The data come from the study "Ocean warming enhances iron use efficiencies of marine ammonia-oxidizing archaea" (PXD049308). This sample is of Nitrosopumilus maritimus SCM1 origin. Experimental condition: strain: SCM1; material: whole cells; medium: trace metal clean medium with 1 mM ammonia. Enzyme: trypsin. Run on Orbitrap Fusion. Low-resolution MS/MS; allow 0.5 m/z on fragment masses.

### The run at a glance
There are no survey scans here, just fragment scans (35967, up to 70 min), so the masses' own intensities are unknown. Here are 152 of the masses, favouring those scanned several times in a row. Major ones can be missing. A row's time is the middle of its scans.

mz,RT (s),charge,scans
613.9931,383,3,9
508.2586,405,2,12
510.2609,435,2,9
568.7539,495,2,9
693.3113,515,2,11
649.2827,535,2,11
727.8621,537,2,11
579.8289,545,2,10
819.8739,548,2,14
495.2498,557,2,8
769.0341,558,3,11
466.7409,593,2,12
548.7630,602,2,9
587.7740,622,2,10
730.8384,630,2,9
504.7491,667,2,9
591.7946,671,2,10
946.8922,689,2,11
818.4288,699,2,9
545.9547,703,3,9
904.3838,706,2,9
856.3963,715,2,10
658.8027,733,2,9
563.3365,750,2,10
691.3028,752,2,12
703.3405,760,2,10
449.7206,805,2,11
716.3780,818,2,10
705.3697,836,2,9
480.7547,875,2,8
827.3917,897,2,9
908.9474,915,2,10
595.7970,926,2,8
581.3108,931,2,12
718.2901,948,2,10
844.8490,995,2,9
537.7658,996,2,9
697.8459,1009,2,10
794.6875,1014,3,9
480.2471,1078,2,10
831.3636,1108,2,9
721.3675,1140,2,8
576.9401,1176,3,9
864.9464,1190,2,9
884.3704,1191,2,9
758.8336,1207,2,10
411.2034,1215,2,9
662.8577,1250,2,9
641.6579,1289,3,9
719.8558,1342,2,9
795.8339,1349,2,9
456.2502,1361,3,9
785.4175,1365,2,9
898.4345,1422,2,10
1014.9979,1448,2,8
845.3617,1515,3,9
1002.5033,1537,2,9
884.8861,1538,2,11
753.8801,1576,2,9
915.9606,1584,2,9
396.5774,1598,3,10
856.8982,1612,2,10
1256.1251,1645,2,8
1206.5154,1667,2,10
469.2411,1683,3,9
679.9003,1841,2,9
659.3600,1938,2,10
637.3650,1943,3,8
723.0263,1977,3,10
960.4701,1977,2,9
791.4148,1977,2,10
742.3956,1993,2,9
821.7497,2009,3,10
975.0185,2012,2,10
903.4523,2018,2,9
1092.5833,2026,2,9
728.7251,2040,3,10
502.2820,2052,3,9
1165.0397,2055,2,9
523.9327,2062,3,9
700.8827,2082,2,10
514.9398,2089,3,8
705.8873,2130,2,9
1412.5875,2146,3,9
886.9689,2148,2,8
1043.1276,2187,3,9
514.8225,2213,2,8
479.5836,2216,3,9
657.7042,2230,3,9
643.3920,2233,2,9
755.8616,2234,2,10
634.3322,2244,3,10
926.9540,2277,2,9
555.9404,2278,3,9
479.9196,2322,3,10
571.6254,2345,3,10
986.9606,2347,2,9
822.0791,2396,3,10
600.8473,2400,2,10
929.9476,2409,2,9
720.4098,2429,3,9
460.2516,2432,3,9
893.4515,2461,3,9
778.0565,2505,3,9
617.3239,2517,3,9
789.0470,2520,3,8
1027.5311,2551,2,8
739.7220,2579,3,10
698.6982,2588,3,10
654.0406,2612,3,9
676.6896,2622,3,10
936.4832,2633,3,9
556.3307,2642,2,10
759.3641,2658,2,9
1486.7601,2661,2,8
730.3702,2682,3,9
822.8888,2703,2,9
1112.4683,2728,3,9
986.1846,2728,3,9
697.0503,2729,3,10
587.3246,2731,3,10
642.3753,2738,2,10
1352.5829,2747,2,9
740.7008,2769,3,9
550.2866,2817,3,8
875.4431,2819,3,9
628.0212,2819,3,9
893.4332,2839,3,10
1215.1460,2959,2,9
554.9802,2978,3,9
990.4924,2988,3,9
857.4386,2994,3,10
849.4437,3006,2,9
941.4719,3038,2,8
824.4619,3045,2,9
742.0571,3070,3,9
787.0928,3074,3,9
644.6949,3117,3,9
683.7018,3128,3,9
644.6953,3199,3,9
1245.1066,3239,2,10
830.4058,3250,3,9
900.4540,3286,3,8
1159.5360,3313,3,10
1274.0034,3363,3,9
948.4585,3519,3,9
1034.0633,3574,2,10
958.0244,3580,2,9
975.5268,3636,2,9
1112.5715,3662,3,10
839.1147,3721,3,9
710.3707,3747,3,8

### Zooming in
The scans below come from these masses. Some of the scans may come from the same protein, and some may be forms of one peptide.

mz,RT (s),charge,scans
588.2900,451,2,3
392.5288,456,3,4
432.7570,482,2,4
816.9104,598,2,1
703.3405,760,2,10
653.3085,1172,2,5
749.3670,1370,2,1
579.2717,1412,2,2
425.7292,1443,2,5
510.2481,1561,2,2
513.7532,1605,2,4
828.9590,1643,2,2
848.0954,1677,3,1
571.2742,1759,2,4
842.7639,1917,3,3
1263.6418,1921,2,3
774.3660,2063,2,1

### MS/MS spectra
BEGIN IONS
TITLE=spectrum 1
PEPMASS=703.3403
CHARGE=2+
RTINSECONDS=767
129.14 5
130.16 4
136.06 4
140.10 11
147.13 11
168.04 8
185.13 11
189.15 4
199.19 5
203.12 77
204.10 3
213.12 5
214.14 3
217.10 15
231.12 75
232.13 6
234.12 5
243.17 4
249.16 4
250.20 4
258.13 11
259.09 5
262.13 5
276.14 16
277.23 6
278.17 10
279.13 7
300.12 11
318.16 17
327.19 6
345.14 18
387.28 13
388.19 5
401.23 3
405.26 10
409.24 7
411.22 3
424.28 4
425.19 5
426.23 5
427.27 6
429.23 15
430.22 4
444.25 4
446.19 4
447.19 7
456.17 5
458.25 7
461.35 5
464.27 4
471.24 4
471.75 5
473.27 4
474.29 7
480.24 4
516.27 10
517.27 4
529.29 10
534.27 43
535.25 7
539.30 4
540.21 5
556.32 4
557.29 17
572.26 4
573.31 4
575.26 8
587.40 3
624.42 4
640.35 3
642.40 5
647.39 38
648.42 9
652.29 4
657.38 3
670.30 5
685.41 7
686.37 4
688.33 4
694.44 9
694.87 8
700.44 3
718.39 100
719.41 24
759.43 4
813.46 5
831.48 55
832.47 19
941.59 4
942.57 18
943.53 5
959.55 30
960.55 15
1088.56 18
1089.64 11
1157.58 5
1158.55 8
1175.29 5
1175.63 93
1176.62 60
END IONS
Peak identities:
129.14 → y1-H2O
147.13 → y1
203.12 → a2
213.12 → b2-H2O
231.12 → b2
258.13 → y2-H2O
276.14 → y2
300.12 → b3-H2O
318.16 → b3
387.28 → y3-H2O
405.26 → y3
429.23 → b4-H2O
447.19 → b4
516.27 → y4-H2O
534.27 → y4
535.25 → y4 13C
557.29 → b5-H2O
575.26 → b5
647.39 → y5
648.42 → y5 13C
670.30 → b6-H2O
688.33 → b6
694.44 → prec-H2O^2+
700.44 → y6-H2O
718.39 → y6
719.41 → y6 13C
759.43 → b7
813.46 → y7-H2O
831.48 → y7
832.47 → y7 13C
941.59 → y8-H2O
942.57 → y8-NH3
943.53 → y8-NH3 13C
959.55 → y8
960.55 → y8 13C
1088.56 → y9
1089.64 → y9 13C
1157.58 → y10-H2O
1158.55 → y10-NH3
1175.63 → y10
1176.62 → y10 13C
Peptide matches:
1) TESEQIAIEEEK (confidence 99%)
Source protein: Small ribosomal subunit protein uS3 (rps3, A9A5I9)

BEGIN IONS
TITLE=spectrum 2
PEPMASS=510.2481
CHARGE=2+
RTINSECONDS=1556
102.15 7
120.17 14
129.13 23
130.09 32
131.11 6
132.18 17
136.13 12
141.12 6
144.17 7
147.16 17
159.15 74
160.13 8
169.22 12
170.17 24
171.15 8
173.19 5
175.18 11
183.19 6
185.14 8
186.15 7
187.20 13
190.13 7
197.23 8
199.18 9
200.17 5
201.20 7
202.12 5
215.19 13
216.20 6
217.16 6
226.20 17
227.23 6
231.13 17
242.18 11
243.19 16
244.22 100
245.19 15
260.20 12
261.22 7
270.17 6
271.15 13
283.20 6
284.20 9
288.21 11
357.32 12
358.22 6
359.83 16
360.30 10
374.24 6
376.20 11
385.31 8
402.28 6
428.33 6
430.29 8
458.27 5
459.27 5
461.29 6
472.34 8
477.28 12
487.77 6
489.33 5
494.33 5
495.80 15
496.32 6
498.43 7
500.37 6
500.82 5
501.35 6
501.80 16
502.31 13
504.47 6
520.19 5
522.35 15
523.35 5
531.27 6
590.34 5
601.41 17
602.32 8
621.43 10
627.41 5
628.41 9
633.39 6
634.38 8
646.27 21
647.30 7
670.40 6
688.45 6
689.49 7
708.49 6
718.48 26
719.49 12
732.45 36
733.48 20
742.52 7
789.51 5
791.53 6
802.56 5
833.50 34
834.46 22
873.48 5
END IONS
Peak identities:
129.13 → y1-H2O
147.16 → y1
226.20 → y2-H2O
244.22 → y2
260.20 → a2
270.17 → b2-H2O
288.21 → b2
357.32 → y3
472.34 → y4
601.41 → y5
602.32 → y5 13C
732.45 → y6
733.48 → y6 13C
833.50 → y7
834.46 → y7 13C
873.48 → b7
Peptide matches:
1) WTMEDIPK (confidence 99%)
Source protein: Guanylate cyclase domain-containing protein (Nmar_1062, A9A4I0)

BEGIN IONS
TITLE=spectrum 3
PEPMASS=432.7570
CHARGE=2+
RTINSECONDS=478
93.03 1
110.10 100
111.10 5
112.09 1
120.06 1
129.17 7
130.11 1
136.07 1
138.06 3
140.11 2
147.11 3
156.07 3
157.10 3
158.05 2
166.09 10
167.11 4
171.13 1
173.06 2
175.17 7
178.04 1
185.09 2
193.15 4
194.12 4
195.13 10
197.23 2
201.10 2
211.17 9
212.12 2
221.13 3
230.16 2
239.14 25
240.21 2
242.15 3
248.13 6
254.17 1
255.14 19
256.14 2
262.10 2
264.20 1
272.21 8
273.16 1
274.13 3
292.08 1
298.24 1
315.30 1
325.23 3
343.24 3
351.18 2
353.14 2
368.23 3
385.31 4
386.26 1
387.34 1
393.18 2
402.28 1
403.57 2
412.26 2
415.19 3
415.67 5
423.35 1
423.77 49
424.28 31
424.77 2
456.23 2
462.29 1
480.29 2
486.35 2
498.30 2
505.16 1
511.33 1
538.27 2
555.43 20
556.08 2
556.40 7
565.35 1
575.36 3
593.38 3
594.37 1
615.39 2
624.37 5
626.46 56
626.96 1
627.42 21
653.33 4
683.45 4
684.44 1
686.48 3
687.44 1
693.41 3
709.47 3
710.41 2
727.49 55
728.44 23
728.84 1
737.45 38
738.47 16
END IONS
Peak identities:
175.17 → y1
211.17 → a2
221.13 → b2-H2O
239.14 → b2
255.14 → y2-NH3
272.21 → y2
368.23 → y3-NH3
385.31 → y3
386.26 → y3 13C
423.77 → prec-H2O^2+
555.43 → y5
575.36 → b6-H2O
593.38 → b6
594.37 → b6 13C
626.46 → y6
709.47 → y7-H2O
710.41 → y7-H2O 13C
727.49 → y7
728.44 → y7 13C
Peptide matches:
1) HTAGILPR (confidence 99%)
Source protein: Small ribosomal subunit protein uS3 (rps3, A9A5I9)

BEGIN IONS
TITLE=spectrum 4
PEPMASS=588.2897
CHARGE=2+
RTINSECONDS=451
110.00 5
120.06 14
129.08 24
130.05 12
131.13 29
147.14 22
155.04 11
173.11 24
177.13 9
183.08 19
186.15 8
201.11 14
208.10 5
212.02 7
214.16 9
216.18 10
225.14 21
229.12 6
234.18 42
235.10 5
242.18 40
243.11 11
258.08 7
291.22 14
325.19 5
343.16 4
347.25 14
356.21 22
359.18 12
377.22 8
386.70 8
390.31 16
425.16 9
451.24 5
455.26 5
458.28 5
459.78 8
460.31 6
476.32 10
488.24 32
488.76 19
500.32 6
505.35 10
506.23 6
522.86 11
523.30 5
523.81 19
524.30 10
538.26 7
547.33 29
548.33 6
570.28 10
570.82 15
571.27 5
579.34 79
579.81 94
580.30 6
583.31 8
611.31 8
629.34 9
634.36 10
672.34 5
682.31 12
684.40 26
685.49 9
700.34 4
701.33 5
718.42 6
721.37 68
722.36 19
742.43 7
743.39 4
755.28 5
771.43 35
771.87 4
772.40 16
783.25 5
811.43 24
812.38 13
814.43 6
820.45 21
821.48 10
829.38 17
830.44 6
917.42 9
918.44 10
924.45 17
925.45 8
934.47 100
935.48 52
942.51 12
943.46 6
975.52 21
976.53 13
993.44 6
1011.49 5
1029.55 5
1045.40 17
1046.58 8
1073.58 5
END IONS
Peak identities:
110.00 → immonium H
120.06 → immonium F
129.08 → y1-H2O
147.14 → y1
173.11 → a2
183.08 → b2-H2O
201.11 → b2
216.18 → y2-H2O
234.18 → y2
258.08 → b3
347.25 → y3
377.22 → a4
458.28 → y4-H2O
459.78 → y8^2+
476.32 → y4
488.24 → y9^2+
523.81 → y10^2+
547.33 → y5
548.33 → y5 13C
579.34 → prec-H2O^2+
611.31 → b6-H2O
629.34 → b6
672.34 → a7
682.31 → b7-H2O
684.40 → y6
685.49 → y6 13C
700.34 → b7
771.43 → y7
811.43 → b8-H2O
812.38 → b8-H2O 13C
829.38 → b8
830.44 → b8 13C
918.44 → y8
924.45 → b9-H2O
925.45 → b9-H2O 13C
942.51 → b9
943.46 → b9 13C
975.52 → y9
976.53 → y9 13C
1011.49 → b10-H2O
Peptide matches:
1) EAGFSHAEISK (confidence 99%)
Source protein: Small ribosomal subunit protein uS3 (rps3, A9A5I9)

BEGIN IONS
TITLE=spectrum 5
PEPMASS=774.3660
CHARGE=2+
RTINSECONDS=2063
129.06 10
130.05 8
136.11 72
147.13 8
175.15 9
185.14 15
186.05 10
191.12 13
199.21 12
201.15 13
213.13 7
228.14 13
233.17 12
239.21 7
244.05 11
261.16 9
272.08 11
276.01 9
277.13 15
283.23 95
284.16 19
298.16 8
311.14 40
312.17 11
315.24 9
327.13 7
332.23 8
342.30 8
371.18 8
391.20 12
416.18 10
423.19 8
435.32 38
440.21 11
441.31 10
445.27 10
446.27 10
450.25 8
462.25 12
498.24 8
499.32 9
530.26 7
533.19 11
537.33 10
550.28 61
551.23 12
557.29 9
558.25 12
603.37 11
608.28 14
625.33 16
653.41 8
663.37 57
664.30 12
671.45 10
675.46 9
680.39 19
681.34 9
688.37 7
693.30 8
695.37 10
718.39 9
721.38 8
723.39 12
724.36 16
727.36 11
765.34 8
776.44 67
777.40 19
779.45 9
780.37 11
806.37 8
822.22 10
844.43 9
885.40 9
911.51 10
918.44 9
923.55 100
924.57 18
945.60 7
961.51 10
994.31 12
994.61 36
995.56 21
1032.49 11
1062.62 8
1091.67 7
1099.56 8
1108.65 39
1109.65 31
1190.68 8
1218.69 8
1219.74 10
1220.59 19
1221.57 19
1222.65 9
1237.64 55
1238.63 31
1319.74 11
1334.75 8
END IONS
Peak identities:
147.13 → y1
283.23 → a2
311.14 → b2
423.19 → b3-NH3
435.32 → y3
440.21 → b3
462.25 → y7^2+
537.33 → b4-NH3
550.28 → y4
551.23 → y4 13C
608.28 → b5-NH3
625.33 → b5
663.37 → y5
664.30 → y5 13C
765.34 → prec-H2O^2+
776.44 → y6
777.40 → y6 13C
885.40 → b7
923.55 → y7
924.57 → y7 13C
994.61 → y8
995.56 → y8 13C
1091.67 → y9-NH3
1108.65 → y9
1109.65 → y9 13C
1220.59 → y10-NH3
1237.64 → y10
1238.63 → y10 13C
Peptide matches:
1) YFENAFLIDC[Carbamidomethyl]QK (confidence 99%)
Source protein: Guanylate cyclase domain-containing protein (Nmar_1062, A9A4I0)

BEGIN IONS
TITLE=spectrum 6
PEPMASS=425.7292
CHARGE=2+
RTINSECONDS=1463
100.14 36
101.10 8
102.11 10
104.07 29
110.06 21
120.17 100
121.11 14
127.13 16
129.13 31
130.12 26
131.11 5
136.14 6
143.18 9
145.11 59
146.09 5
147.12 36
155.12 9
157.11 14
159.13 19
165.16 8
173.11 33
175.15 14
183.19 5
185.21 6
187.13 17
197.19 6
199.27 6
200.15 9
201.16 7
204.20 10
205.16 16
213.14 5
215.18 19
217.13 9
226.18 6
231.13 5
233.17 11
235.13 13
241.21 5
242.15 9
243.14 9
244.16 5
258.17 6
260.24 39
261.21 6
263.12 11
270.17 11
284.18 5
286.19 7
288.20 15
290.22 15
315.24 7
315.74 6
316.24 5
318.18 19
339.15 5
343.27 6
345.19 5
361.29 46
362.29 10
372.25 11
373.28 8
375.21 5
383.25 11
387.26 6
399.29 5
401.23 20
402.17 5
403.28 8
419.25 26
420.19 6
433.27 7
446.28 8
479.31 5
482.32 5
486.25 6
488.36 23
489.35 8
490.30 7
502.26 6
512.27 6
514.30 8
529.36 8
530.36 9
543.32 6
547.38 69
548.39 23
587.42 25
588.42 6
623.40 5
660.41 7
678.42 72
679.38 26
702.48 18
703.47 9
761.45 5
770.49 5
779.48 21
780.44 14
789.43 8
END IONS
Peak identities:
104.07 → immonium M
129.13 → y1-H2O
145.11 → a2
147.12 → y1
155.12 → b2-H2O
159.13 → immonium W
173.11 → b2
260.24 → y2
286.19 → b3-H2O
343.27 → y3-H2O
361.29 → y3
362.29 → y3 13C
529.36 → y4-H2O
530.36 → y4-NH3
547.38 → y4
548.39 → y4 13C
660.41 → y5-H2O
678.42 → y5
679.38 → y5 13C
761.45 → y6-H2O
779.48 → y6
Peptide matches:
1) ATMWTLK (confidence 99%)
Source protein: Small ribosomal subunit protein uS3 (rps3, A9A5I9)

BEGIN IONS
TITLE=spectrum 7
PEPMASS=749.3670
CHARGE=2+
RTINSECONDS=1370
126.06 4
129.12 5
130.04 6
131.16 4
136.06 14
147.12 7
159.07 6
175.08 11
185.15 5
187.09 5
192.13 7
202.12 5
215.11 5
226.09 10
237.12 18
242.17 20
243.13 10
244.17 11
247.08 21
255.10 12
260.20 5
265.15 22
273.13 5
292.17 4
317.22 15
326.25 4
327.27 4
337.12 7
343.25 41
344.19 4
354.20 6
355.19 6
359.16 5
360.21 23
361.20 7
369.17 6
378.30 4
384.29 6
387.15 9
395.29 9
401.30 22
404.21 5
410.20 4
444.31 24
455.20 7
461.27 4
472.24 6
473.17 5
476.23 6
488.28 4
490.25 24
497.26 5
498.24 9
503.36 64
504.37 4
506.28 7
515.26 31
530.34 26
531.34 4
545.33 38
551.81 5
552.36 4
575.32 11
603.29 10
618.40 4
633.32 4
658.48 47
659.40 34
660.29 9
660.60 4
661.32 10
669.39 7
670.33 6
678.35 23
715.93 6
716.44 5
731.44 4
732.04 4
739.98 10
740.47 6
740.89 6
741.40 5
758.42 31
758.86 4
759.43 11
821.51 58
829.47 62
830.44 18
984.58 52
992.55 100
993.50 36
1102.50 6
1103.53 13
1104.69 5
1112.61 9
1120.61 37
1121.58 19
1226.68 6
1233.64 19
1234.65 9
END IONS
Peak identities:
175.08 → y1
237.12 → a2
247.08 → b2-H2O
265.15 → b2
360.21 → b3-H2O
378.30 → b3
384.29 → y3-NH3
401.30 → y3
488.28 → b4-H2O
506.28 → b4
530.34 → y4
531.34 → y4 13C
659.40 → y5
660.29 → y5 13C
669.39 → b5
758.42 → y6
821.51 → b7-H2O
829.47 → y7
830.44 → y7 13C
992.55 → y8
993.50 → y8 13C
1102.50 → y9-H2O
1103.53 → y9-NH3
1104.69 → y9-NH3 13C
1120.61 → y9
1121.58 → y9 13C
1233.64 → y10
1234.65 → y10 13C
Peptide matches:
1) YTLQYAVEEPER (confidence 99%)
Source protein: Guanylate cyclase domain-containing protein (Nmar_1062, A9A4I0)

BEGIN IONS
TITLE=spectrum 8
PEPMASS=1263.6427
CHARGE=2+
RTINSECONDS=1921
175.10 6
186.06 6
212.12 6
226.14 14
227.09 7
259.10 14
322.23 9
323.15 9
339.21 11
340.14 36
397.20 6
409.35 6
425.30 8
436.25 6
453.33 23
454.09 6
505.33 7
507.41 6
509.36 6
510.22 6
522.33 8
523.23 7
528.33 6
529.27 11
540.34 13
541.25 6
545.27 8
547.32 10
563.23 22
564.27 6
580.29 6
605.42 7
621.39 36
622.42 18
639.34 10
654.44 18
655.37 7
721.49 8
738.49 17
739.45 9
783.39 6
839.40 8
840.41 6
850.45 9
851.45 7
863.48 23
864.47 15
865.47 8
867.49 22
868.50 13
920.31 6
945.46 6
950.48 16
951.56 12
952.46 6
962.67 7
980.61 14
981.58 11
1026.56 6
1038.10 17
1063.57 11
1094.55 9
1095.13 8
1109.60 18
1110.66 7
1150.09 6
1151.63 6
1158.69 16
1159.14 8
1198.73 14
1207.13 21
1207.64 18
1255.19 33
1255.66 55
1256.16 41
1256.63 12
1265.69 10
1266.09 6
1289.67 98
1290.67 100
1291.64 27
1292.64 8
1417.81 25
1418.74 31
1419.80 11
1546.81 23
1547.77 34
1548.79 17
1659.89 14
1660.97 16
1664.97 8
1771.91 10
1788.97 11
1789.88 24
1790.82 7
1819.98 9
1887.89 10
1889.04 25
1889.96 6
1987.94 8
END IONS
Peak identities:
175.10 → y1
212.12 → b2
322.23 → b3-H2O
323.15 → b3-NH3
340.14 → b3
425.30 → a4
436.25 → b4-NH3
453.33 → b4
522.33 → b5-H2O
540.34 → b5
541.25 → b5 13C
563.23 → y4-NH3
564.27 → y4-NH3 13C
580.29 → y4
621.39 → b6-H2O
639.34 → b6
721.49 → b7-NH3
738.49 → b7
739.45 → b7 13C
839.40 → a8
850.45 → b8-NH3
863.48 → y7
864.47 → y7 13C
867.49 → b8
868.50 → b8 13C
950.48 → y8
951.56 → y8 13C
962.67 → b9-H2O
980.61 → b9
981.58 → b9 13C
1063.57 → y9
1109.60 → b10
1110.66 → b10 13C
1289.67 → y11
1290.67 → y11 13C
1417.81 → y12
1546.81 → y13
1659.89 → y14
1660.97 → y14 13C
1771.91 → y15-NH3
1788.97 → y15
1887.89 → y16
Peptide matches:
1) NPQISVVEIEKPELSPSVMC[Carbamidomethyl]NR (confidence 99%)
Source protein: Small ribosomal subunit protein uS3 (rps3, A9A5I9)

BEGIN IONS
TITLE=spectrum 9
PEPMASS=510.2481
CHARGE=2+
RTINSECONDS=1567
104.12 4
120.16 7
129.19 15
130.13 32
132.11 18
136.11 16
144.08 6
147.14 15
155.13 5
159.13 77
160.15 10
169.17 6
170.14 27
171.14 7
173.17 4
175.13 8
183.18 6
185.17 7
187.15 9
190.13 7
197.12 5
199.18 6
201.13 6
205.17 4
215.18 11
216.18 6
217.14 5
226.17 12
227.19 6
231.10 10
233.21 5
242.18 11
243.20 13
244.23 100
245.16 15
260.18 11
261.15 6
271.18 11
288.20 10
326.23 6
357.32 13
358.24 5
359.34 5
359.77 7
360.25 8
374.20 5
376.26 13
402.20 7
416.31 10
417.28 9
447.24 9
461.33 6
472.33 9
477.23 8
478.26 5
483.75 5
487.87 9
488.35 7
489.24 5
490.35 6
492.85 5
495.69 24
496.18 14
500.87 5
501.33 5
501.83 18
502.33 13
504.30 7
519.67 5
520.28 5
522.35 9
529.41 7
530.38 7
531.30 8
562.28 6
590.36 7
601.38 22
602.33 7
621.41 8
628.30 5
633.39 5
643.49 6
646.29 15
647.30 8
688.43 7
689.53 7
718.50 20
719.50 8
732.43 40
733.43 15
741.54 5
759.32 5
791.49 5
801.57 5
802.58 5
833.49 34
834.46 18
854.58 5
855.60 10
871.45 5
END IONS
The same precursor as scan 2 and at about the same time. Shared peaks include that scan's b2, y1, y2, y3, y4, y5, y6 and y7.
Peak identities:
104.12 → immonium M
129.19 → y1-H2O
130.13 → y1-NH3
147.14 → y1
226.17 → y2-H2O
244.23 → y2
260.18 → a2
288.20 → b2
357.32 → y3
472.33 → y4
520.28 → a4
601.38 → y5
602.33 → y5 13C
732.43 → y6
733.43 → y6 13C
833.49 → y7
834.46 → y7 13C
Peptide matches:
1) WTMEDIPK (confidence 99%)
Source protein: Guanylate cyclase domain-containing protein (Nmar_1062, A9A4I0)

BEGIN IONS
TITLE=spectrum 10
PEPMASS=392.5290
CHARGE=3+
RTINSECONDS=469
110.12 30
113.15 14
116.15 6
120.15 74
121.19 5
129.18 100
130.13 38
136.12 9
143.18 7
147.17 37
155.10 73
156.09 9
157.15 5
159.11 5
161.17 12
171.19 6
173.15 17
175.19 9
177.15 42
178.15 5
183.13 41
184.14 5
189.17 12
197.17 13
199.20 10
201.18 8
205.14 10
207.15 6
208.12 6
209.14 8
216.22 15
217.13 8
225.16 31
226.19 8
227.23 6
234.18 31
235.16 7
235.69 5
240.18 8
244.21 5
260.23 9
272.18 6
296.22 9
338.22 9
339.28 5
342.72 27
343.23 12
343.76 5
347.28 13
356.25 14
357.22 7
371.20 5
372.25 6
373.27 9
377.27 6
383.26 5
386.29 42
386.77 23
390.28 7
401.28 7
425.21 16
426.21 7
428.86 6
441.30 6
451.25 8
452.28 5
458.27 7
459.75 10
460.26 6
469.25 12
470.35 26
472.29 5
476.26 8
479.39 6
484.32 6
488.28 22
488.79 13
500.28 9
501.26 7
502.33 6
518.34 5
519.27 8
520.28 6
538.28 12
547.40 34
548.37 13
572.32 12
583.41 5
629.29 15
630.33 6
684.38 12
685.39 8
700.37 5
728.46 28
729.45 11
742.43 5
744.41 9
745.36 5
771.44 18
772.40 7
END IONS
Same neutral mass as scan 4, in a different charge state and at about the same time. Shared peaks include that scan's y2, y3, y4, y5, y6, y7, y8^2+ and y9^2+.
Peak identities:
110.12 → immonium H
120.15 → immonium F
129.18 → y1-H2O
147.17 → y1
173.15 → a2
183.13 → b2-H2O
201.18 → b2
234.18 → y2
342.72 → y6^2+
347.28 → y3
386.29 → y7^2+
458.27 → y4-H2O
459.75 → y8^2+
476.26 → y4
488.28 → y9^2+
547.40 → y5
548.37 → y5 13C
629.29 → b6
630.33 → b6 13C
684.38 → y6
700.37 → b7
771.44 → y7
772.40 → y7 13C
Peptide matches:
1) EAGFSHAEISK (confidence 99%)
Source protein: Small ribosomal subunit protein uS3 (rps3, A9A5I9)

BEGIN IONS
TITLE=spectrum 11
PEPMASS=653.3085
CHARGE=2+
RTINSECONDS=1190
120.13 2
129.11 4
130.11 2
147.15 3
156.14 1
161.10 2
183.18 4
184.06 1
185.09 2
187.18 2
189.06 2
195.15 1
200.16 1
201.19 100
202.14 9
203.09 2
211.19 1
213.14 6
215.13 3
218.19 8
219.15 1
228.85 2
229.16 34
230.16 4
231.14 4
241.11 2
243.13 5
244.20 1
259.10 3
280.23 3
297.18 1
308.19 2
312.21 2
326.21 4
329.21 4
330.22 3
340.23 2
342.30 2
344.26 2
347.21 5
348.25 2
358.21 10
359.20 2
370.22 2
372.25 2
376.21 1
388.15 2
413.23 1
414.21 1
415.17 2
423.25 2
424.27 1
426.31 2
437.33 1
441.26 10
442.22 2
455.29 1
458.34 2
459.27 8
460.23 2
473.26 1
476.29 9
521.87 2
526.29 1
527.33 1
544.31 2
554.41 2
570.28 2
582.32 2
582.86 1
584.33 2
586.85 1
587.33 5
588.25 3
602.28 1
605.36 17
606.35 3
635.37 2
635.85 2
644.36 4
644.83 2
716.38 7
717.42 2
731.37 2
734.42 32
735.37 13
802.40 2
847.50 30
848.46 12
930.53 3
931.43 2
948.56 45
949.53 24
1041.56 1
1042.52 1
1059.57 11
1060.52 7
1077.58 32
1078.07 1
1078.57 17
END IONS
Peak identities:
129.11 → y1-H2O
147.15 → y1
201.19 → a2
218.19 → y2
229.16 → b2
329.21 → y3-H2O
347.21 → y3
358.21 → b3
359.20 → b3 13C
441.26 → b4-H2O
458.34 → y4-H2O
476.29 → y4
554.41 → b5-H2O
587.33 → y5-H2O
605.36 → y5
606.35 → y5 13C
644.36 → prec-H2O^2+
716.38 → y6-H2O
717.42 → y6-H2O 13C
734.42 → y6
735.37 → y6 13C
847.50 → y7
848.46 → y7 13C
930.53 → y8-H2O
948.56 → y8
949.53 → y8 13C
1059.57 → y9-H2O
1077.58 → y9
Peptide matches:
1) DLETLEEEEAK (confidence 99%)
Source protein: Small ribosomal subunit protein uS3 (rps3, A9A5I9)

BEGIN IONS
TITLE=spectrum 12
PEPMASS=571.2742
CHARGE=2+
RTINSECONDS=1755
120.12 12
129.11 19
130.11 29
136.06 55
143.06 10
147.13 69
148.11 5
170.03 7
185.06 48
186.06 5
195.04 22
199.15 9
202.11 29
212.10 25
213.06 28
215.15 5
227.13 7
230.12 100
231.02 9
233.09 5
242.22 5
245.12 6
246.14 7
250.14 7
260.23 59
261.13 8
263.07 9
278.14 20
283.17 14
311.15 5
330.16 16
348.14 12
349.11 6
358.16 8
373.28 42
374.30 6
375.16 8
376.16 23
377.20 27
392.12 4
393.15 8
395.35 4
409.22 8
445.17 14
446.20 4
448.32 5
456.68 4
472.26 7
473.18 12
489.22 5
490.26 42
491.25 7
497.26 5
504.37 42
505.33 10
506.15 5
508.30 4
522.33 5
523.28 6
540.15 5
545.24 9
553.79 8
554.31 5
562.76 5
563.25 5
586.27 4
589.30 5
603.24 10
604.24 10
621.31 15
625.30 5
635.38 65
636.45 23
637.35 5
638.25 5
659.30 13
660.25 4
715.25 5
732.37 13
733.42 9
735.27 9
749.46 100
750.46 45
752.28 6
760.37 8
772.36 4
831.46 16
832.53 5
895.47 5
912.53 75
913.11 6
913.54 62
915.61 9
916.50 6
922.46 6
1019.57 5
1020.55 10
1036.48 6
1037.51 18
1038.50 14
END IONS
Peak identities:
129.11 → y1-H2O
130.11 → y1-NH3
136.06 → immonium Y
147.13 → y1
202.11 → a2
212.10 → b2-H2O
213.06 → b2-NH3
230.12 → b2
242.22 → y2-H2O
260.23 → y2
373.28 → y3
374.30 → y3 13C
375.16 → b3-H2O
376.16 → b3-NH3
393.15 → b3
489.22 → b4-H2O
504.37 → y4
505.33 → y4 13C
621.31 → b5-NH3
635.38 → y5
636.45 → y5 13C
638.25 → b5
732.37 → y6-NH3
749.46 → y6
750.46 → y6 13C
752.28 → b6-NH3
895.47 → y7-NH3
912.53 → y7
Peptide matches:
1) DNYNMMLLK (confidence 99%)
Source protein: Small ribosomal subunit protein uS3 (rps3, A9A5I9)

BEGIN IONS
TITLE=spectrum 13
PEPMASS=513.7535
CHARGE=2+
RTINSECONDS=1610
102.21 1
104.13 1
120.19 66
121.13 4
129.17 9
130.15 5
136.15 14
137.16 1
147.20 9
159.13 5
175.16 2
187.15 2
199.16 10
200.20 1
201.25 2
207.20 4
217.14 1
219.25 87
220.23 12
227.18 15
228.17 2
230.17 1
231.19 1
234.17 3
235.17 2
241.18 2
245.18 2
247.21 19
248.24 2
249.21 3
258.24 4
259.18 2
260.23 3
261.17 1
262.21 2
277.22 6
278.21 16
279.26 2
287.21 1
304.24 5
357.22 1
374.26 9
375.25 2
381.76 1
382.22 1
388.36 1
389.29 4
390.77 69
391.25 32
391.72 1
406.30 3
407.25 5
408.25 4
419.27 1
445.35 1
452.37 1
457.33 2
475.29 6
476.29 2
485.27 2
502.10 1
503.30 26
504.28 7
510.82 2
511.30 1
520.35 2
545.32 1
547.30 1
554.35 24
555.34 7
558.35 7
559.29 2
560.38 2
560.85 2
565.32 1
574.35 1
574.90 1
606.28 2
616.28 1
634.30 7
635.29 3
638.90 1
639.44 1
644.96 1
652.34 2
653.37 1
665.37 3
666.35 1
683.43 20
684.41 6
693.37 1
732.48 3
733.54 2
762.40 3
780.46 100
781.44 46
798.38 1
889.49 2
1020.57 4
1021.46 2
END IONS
Peak identities:
129.17 → y1-H2O
147.20 → y1
219.25 → a2
247.21 → b2
260.23 → y2-H2O
278.21 → y2
389.29 → y3-H2O
390.77 → y6^2+
407.25 → y3
554.35 → y4
555.34 → y4 13C
665.37 → y5-H2O
683.43 → y5
684.41 → y5 13C
762.40 → y6-H2O
780.46 → y6
781.44 → y6 13C
Peptide matches:
1) FVPEFEMK (confidence 99%)
Source protein: Small ribosomal subunit protein uS3 (rps3, A9A5I9)

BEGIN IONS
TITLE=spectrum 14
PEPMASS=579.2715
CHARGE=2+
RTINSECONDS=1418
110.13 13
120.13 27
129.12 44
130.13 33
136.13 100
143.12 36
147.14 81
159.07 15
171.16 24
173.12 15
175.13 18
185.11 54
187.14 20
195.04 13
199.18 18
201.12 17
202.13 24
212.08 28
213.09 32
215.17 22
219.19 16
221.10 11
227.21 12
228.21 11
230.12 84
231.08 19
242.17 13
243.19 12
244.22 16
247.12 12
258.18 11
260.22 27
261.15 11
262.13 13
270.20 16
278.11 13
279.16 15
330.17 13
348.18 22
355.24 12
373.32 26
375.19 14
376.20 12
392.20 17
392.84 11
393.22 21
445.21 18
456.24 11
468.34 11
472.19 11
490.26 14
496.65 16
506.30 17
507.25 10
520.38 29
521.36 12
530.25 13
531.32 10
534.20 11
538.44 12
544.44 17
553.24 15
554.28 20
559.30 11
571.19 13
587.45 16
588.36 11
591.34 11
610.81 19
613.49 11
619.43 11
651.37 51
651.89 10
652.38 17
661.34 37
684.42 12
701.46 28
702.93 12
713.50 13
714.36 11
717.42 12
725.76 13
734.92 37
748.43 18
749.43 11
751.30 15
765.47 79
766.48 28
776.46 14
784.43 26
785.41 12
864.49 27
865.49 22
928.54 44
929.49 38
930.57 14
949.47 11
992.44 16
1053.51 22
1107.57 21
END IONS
Compared with scan 12, this peptide measures about 15.99 Da heavier. Recurring here: that scan's b2, b3, y1, y2 and y3. Shifted by that mass: that scan's y4 to 520.38, y5 to 651.37, y6 to 765.47, y7 to 928.54.
Peak identities:
129.12 → y1-H2O
136.13 → immonium Y
147.14 → y1
202.13 → a2
212.08 → b2-H2O
213.09 → b2-NH3
230.12 → b2
260.22 → y2
373.32 → y3
375.19 → b3-H2O
393.22 → b3
520.38 → y4
521.36 → y4 13C
651.37 → y5
748.43 → y6-NH3
749.43 → y6-NH3 13C
765.47 → y6
766.48 → y6 13C
928.54 → y7
Peptide matches:
1) DNYNMM[Oxidation]LLK (confidence 95%)
Source protein: Small ribosomal subunit protein uS3 (rps3, A9A5I9)

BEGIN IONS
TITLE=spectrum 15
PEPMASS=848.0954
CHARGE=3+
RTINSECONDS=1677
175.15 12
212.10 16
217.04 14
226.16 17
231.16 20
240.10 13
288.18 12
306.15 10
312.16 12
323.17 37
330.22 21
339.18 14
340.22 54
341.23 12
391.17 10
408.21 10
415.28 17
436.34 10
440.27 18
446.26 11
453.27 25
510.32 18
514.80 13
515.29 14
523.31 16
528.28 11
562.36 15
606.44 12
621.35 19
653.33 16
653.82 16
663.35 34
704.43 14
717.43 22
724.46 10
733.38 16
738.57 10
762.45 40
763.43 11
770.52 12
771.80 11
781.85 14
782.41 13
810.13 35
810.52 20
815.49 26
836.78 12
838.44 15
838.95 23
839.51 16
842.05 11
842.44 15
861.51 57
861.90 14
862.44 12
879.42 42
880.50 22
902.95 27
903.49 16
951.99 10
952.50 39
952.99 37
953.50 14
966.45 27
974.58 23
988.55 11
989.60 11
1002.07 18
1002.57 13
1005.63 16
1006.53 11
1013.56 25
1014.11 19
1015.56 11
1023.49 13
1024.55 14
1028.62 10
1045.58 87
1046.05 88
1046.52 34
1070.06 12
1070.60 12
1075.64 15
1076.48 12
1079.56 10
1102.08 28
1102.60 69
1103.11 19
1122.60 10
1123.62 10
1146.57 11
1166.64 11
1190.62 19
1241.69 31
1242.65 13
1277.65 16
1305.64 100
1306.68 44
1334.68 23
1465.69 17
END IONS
Relative to scan 8, this peptide measures about 15.99 Da heavier. Recurring here: that scan's b2, b3, b4 and y1. Shifted by that mass: that scan's y7 to 879.42, y8 to 966.45, y9 to 1079.56, y11 to 1305.64.
Peak identities:
175.15 → y1
212.10 → b2
312.16 → a3
323.17 → b3-NH3
340.22 → b3
440.27 → y7^2+
453.27 → b4
523.31 → b5-NH3
621.35 → b6-H2O
653.33 → y11^2+
717.43 → y12^2+
781.85 → y13^2+
810.13 → y21^3+
838.44 → y14^2+
839.51 → a8
842.44 → prec-H2O^3+
879.42 → y7
880.50 → y7 13C
902.95 → y15^2+
952.50 → y16^2+
966.45 → y8
1002.07 → y17^2+
1045.58 → y18^2+
1079.56 → y9
1102.08 → y19^2+
1305.64 → y11
1306.68 → y11 13C
1334.68 → b12
Peptide matches:
1) NPQISVVEIEKPELSPSVM[Oxidation]C[Carbamidomethyl]NR (confidence 99%)
Source protein: Small ribosomal subunit protein uS3 (rps3, A9A5I9)

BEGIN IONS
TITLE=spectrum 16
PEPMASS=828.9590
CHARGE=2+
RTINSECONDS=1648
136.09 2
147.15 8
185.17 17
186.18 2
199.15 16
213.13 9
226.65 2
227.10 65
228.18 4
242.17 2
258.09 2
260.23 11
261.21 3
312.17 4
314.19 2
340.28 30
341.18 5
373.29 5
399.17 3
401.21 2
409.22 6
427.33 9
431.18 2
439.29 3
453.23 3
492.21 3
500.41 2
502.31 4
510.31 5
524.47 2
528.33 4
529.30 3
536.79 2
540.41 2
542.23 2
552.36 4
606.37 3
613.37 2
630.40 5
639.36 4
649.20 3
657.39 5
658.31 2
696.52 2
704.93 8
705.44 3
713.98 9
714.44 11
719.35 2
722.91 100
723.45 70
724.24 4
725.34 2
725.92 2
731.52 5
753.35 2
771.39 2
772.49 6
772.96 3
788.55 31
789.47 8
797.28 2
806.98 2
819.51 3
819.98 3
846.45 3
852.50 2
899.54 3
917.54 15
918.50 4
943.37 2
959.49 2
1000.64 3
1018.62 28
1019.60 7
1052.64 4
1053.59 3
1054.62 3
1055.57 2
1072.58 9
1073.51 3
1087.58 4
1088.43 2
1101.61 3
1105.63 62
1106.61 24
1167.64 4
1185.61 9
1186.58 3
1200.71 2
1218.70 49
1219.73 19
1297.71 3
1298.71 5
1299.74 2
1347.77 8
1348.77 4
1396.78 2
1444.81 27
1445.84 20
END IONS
Peak identities:
147.15 → y1
185.17 → a2
213.13 → b2
242.17 → y2-H2O
260.23 → y2
373.29 → y3
439.29 → b4
502.31 → y4
524.47 → a5
552.36 → b5
630.40 → y5
639.36 → b6
713.98 → y13-H2O^2+
714.44 → y6-NH3
722.91 → y13^2+
731.52 → y6
771.39 → y7-NH3
772.49 → y14^2+
788.55 → y7
789.47 → y7 13C
819.98 → prec-H2O^2+
899.54 → y8-H2O
917.54 → y8
918.50 → y8 13C
1000.64 → y9-H2O
1018.62 → y9
1019.60 → y9 13C
1087.58 → y10-H2O
1088.43 → y10-H2O 13C
1105.63 → y10
1106.61 → y10 13C
1200.71 → y11-H2O
1218.70 → y11
1219.73 → y11 13C
1347.77 → y12
1348.77 → y12 13C
1444.81 → y13
1445.84 → y13 13C
Peptide matches:
1) IVPEISTEGTQEIIK (confidence 99%)
Source protein: Guanylate cyclase domain-containing protein (Nmar_1062, A9A4I0)

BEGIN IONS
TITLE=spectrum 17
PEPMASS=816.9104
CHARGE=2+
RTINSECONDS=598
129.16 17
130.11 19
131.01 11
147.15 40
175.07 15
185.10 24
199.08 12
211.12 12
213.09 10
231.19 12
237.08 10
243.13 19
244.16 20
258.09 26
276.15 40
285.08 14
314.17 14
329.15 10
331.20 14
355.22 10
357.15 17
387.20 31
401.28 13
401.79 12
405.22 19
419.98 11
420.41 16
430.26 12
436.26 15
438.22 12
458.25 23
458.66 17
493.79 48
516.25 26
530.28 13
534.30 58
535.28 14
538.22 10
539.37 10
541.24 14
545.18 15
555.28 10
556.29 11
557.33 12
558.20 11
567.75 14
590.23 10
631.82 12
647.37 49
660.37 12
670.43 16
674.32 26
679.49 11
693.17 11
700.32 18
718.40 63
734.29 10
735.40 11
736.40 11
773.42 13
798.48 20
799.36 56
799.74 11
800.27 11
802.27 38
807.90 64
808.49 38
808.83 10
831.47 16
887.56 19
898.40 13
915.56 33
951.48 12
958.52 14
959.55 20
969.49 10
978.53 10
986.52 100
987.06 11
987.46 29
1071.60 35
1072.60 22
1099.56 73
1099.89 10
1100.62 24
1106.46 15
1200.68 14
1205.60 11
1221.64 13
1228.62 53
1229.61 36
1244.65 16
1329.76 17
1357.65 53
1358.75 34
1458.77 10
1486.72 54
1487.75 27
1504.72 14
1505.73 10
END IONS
Relative to scan 1, this peptide measures about 227.14 Da heavier. Shared peaks include scan 1's y1, y2, y3, y4, y5, y6, y7 and y8. Shifted by that mass: scan 1's b2 to 458.25 (b4 here), b4 to 674.32 (b6 here), b5 to 802.27 (b7 here), b6 to 915.56 (b8 here), b7 to 986.52 (b9 here).
Peak identities:
129.16 → y1-H2O
130.11 → y1-NH3
147.15 → y1
211.12 → b2-NH3
276.15 → y2
329.15 → b3
387.20 → y3-H2O
405.22 → y3
430.26 → a4
458.25 → b4
493.79 → b9^2+
516.25 → y4-H2O
534.30 → y4
535.28 → y4 13C
545.18 → b5 or y9^2+
647.37 → y5
674.32 → b6
718.40 → y6
802.27 → b7
807.90 → prec-H2O^2+
831.47 → y7
898.40 → b8-NH3
915.56 → b8
958.52 → a9
959.55 → y8
969.49 → b9-NH3
986.52 → b9
1099.56 → b10
1200.68 → a11
1228.62 → b11
1229.61 → b11 13C
1357.65 → b12
1358.75 → b12 13C
1458.77 → a13
1486.72 → b13
1487.75 → b13 13C
Peptide matches:
1) ARTESEQIAIEEEK (confidence 99%)
Source protein: Small ribosomal subunit protein uS3 (rps3, A9A5I9)

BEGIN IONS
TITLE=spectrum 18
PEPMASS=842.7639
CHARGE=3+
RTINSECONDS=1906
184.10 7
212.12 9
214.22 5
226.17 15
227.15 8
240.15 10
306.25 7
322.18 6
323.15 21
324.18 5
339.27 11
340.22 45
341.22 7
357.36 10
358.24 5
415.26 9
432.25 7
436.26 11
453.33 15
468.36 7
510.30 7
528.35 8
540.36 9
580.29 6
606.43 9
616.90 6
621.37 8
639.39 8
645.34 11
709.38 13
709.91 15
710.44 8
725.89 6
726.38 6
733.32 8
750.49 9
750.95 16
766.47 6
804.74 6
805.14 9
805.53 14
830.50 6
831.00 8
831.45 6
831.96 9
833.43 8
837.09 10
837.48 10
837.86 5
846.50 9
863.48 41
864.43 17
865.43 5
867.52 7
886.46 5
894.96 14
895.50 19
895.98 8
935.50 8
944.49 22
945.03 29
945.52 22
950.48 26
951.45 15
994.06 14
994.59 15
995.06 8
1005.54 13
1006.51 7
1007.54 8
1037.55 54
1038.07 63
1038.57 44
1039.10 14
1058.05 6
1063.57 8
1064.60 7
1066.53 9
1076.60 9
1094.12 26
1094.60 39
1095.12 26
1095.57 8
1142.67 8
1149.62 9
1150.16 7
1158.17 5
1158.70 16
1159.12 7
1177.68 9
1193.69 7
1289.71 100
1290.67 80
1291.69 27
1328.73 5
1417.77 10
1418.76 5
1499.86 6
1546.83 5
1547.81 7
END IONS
Same neutral mass as scan 8, in a different charge state and at about the same time. Recurring here: that scan's b8, y4, y7, y8, y9, y11, y12 and y13.
Peak identities:
184.10 → a2
212.12 → b2
322.18 → b3-H2O
323.15 → b3-NH3
340.22 → b3
436.26 → b4-NH3
453.33 → b4
540.36 → b5
580.29 → y4
621.37 → b6-H2O
639.39 → b6
645.34 → y11^2+
709.38 → y12^2+
766.47 → y6
805.14 → y21^3+
830.50 → y14^2+
837.09 → prec-H2O^3+
846.50 → y7-NH3
863.48 → y7
864.43 → y7 13C
867.52 → b8
894.96 → y15^2+
935.50 → y16-H2O^2+
944.49 → y16^2+
950.48 → y8
951.45 → y8 13C
994.06 → y17^2+
1037.55 → y18^2+
1063.57 → y9
1094.12 → y19^2+
1158.17 → y20^2+
1289.71 → y11
1290.67 → y11 13C
1417.77 → y12
1418.76 → y12 13C
1546.83 → y13
Peptide matches:
1) NPQISVVEIEKPELSPSVMC[Carbamidomethyl]NR (confidence 99%)
Source protein: Small ribosomal subunit protein uS3 (rps3, A9A5I9)

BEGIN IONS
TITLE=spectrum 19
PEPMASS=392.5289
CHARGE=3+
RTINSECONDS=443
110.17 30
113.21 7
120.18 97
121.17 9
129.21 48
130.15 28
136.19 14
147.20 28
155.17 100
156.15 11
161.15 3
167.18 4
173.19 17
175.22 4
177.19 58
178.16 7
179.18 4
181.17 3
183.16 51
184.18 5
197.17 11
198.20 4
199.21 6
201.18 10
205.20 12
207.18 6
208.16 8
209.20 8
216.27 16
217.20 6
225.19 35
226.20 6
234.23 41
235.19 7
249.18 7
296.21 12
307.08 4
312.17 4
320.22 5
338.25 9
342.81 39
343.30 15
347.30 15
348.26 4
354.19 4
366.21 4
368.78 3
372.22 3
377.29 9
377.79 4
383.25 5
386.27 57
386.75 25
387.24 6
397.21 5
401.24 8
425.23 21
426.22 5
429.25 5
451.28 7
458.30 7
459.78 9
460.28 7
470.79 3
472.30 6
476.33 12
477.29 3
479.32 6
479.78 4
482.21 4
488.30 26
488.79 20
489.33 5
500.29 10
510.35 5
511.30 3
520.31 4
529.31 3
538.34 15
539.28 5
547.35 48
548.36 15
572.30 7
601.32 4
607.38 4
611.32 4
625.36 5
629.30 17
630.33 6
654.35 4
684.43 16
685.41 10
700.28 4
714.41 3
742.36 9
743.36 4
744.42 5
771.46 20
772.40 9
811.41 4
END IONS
Same neutral mass as scan 4, in a different charge state and at about the same time. The peaks in common include scan 4's y2, y3, y4, y5, y6, y7, y8^2+ and y9^2+.
Peak identities:
110.17 → immonium H
120.18 → immonium F
129.21 → y1-H2O
147.20 → y1
173.19 → a2
183.16 → b2-H2O
201.18 → b2
234.23 → y2
342.81 → y6^2+
347.30 → y3
377.29 → a4 or y7-H2O^2+
386.27 → y7^2+
458.30 → y4-H2O
459.78 → y8^2+
476.33 → y4
477.29 → y4 13C
488.30 → y9^2+
547.35 → y5
548.36 → y5 13C
629.30 → b6
630.33 → b6 13C
684.43 → y6
700.28 → b7
771.46 → y7
772.40 → y7 13C
Peptide matches:
1) EAGFSHAEISK (confidence 99%)
Source protein: Small ribosomal subunit protein uS3 (rps3, A9A5I9)

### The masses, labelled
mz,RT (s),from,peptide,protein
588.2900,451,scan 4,EAGFSHAEISK,rps3
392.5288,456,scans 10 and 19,EAGFSHAEISK,rps3
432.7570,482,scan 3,HTAGILPR,rps3
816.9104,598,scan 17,ARTESEQIAIEEEK,rps3
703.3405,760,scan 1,TESEQIAIEEEK,rps3
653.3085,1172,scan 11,DLETLEEEEAK,rps3
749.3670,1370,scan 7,YTLQYAVEEPER,Guanylate cyclase domain-containing protein (A9A4I0)
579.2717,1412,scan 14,DNYNMM[Oxidation]LLK,rps3
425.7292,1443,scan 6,ATMWTLK,rps3
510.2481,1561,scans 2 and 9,WTMEDIPK,Guanylate cyclase domain-containing protein (A9A4I0)
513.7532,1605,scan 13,FVPEFEMK,rps3
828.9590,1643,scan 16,IVPEISTEGTQEIIK,Guanylate cyclase domain-containing protein (A9A4I0)
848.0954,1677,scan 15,NPQISVVEIEKPELSPSVM[Oxidation]C[Carbamidomethyl]NR,rps3
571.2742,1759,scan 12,DNYNMMLLK,rps3
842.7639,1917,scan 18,NPQISVVEIEKPELSPSVMC[Carbamidomethyl]NR,rps3
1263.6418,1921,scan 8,NPQISVVEIEKPELSPSVMC[Carbamidomethyl]NR,rps3
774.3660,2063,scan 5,YFENAFLIDC[Carbamidomethyl]QK,Guanylate cyclase domain-containing protein (A9A4I0)

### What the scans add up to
- Scans 1, 3, 4, 6, 8, 10, 11, 12, 13, 14, 15, 17, 18 and 19: 9 peptides of Small ribosomal subunit protein uS3 (rps3, A9A5I9). These scans cover residues 10-18, 27-37, 77-98, 112-118, 146-153, 188-195, 223-236 and 239-249 of its 251 residues.
- Scans 2, 5, 7, 9 and 16: 4 peptides of Guanylate cyclase domain-containing protein (Nmar_1062, A9A4I0). These scans cover residues 321-344 and 377-399 of its 407 residues.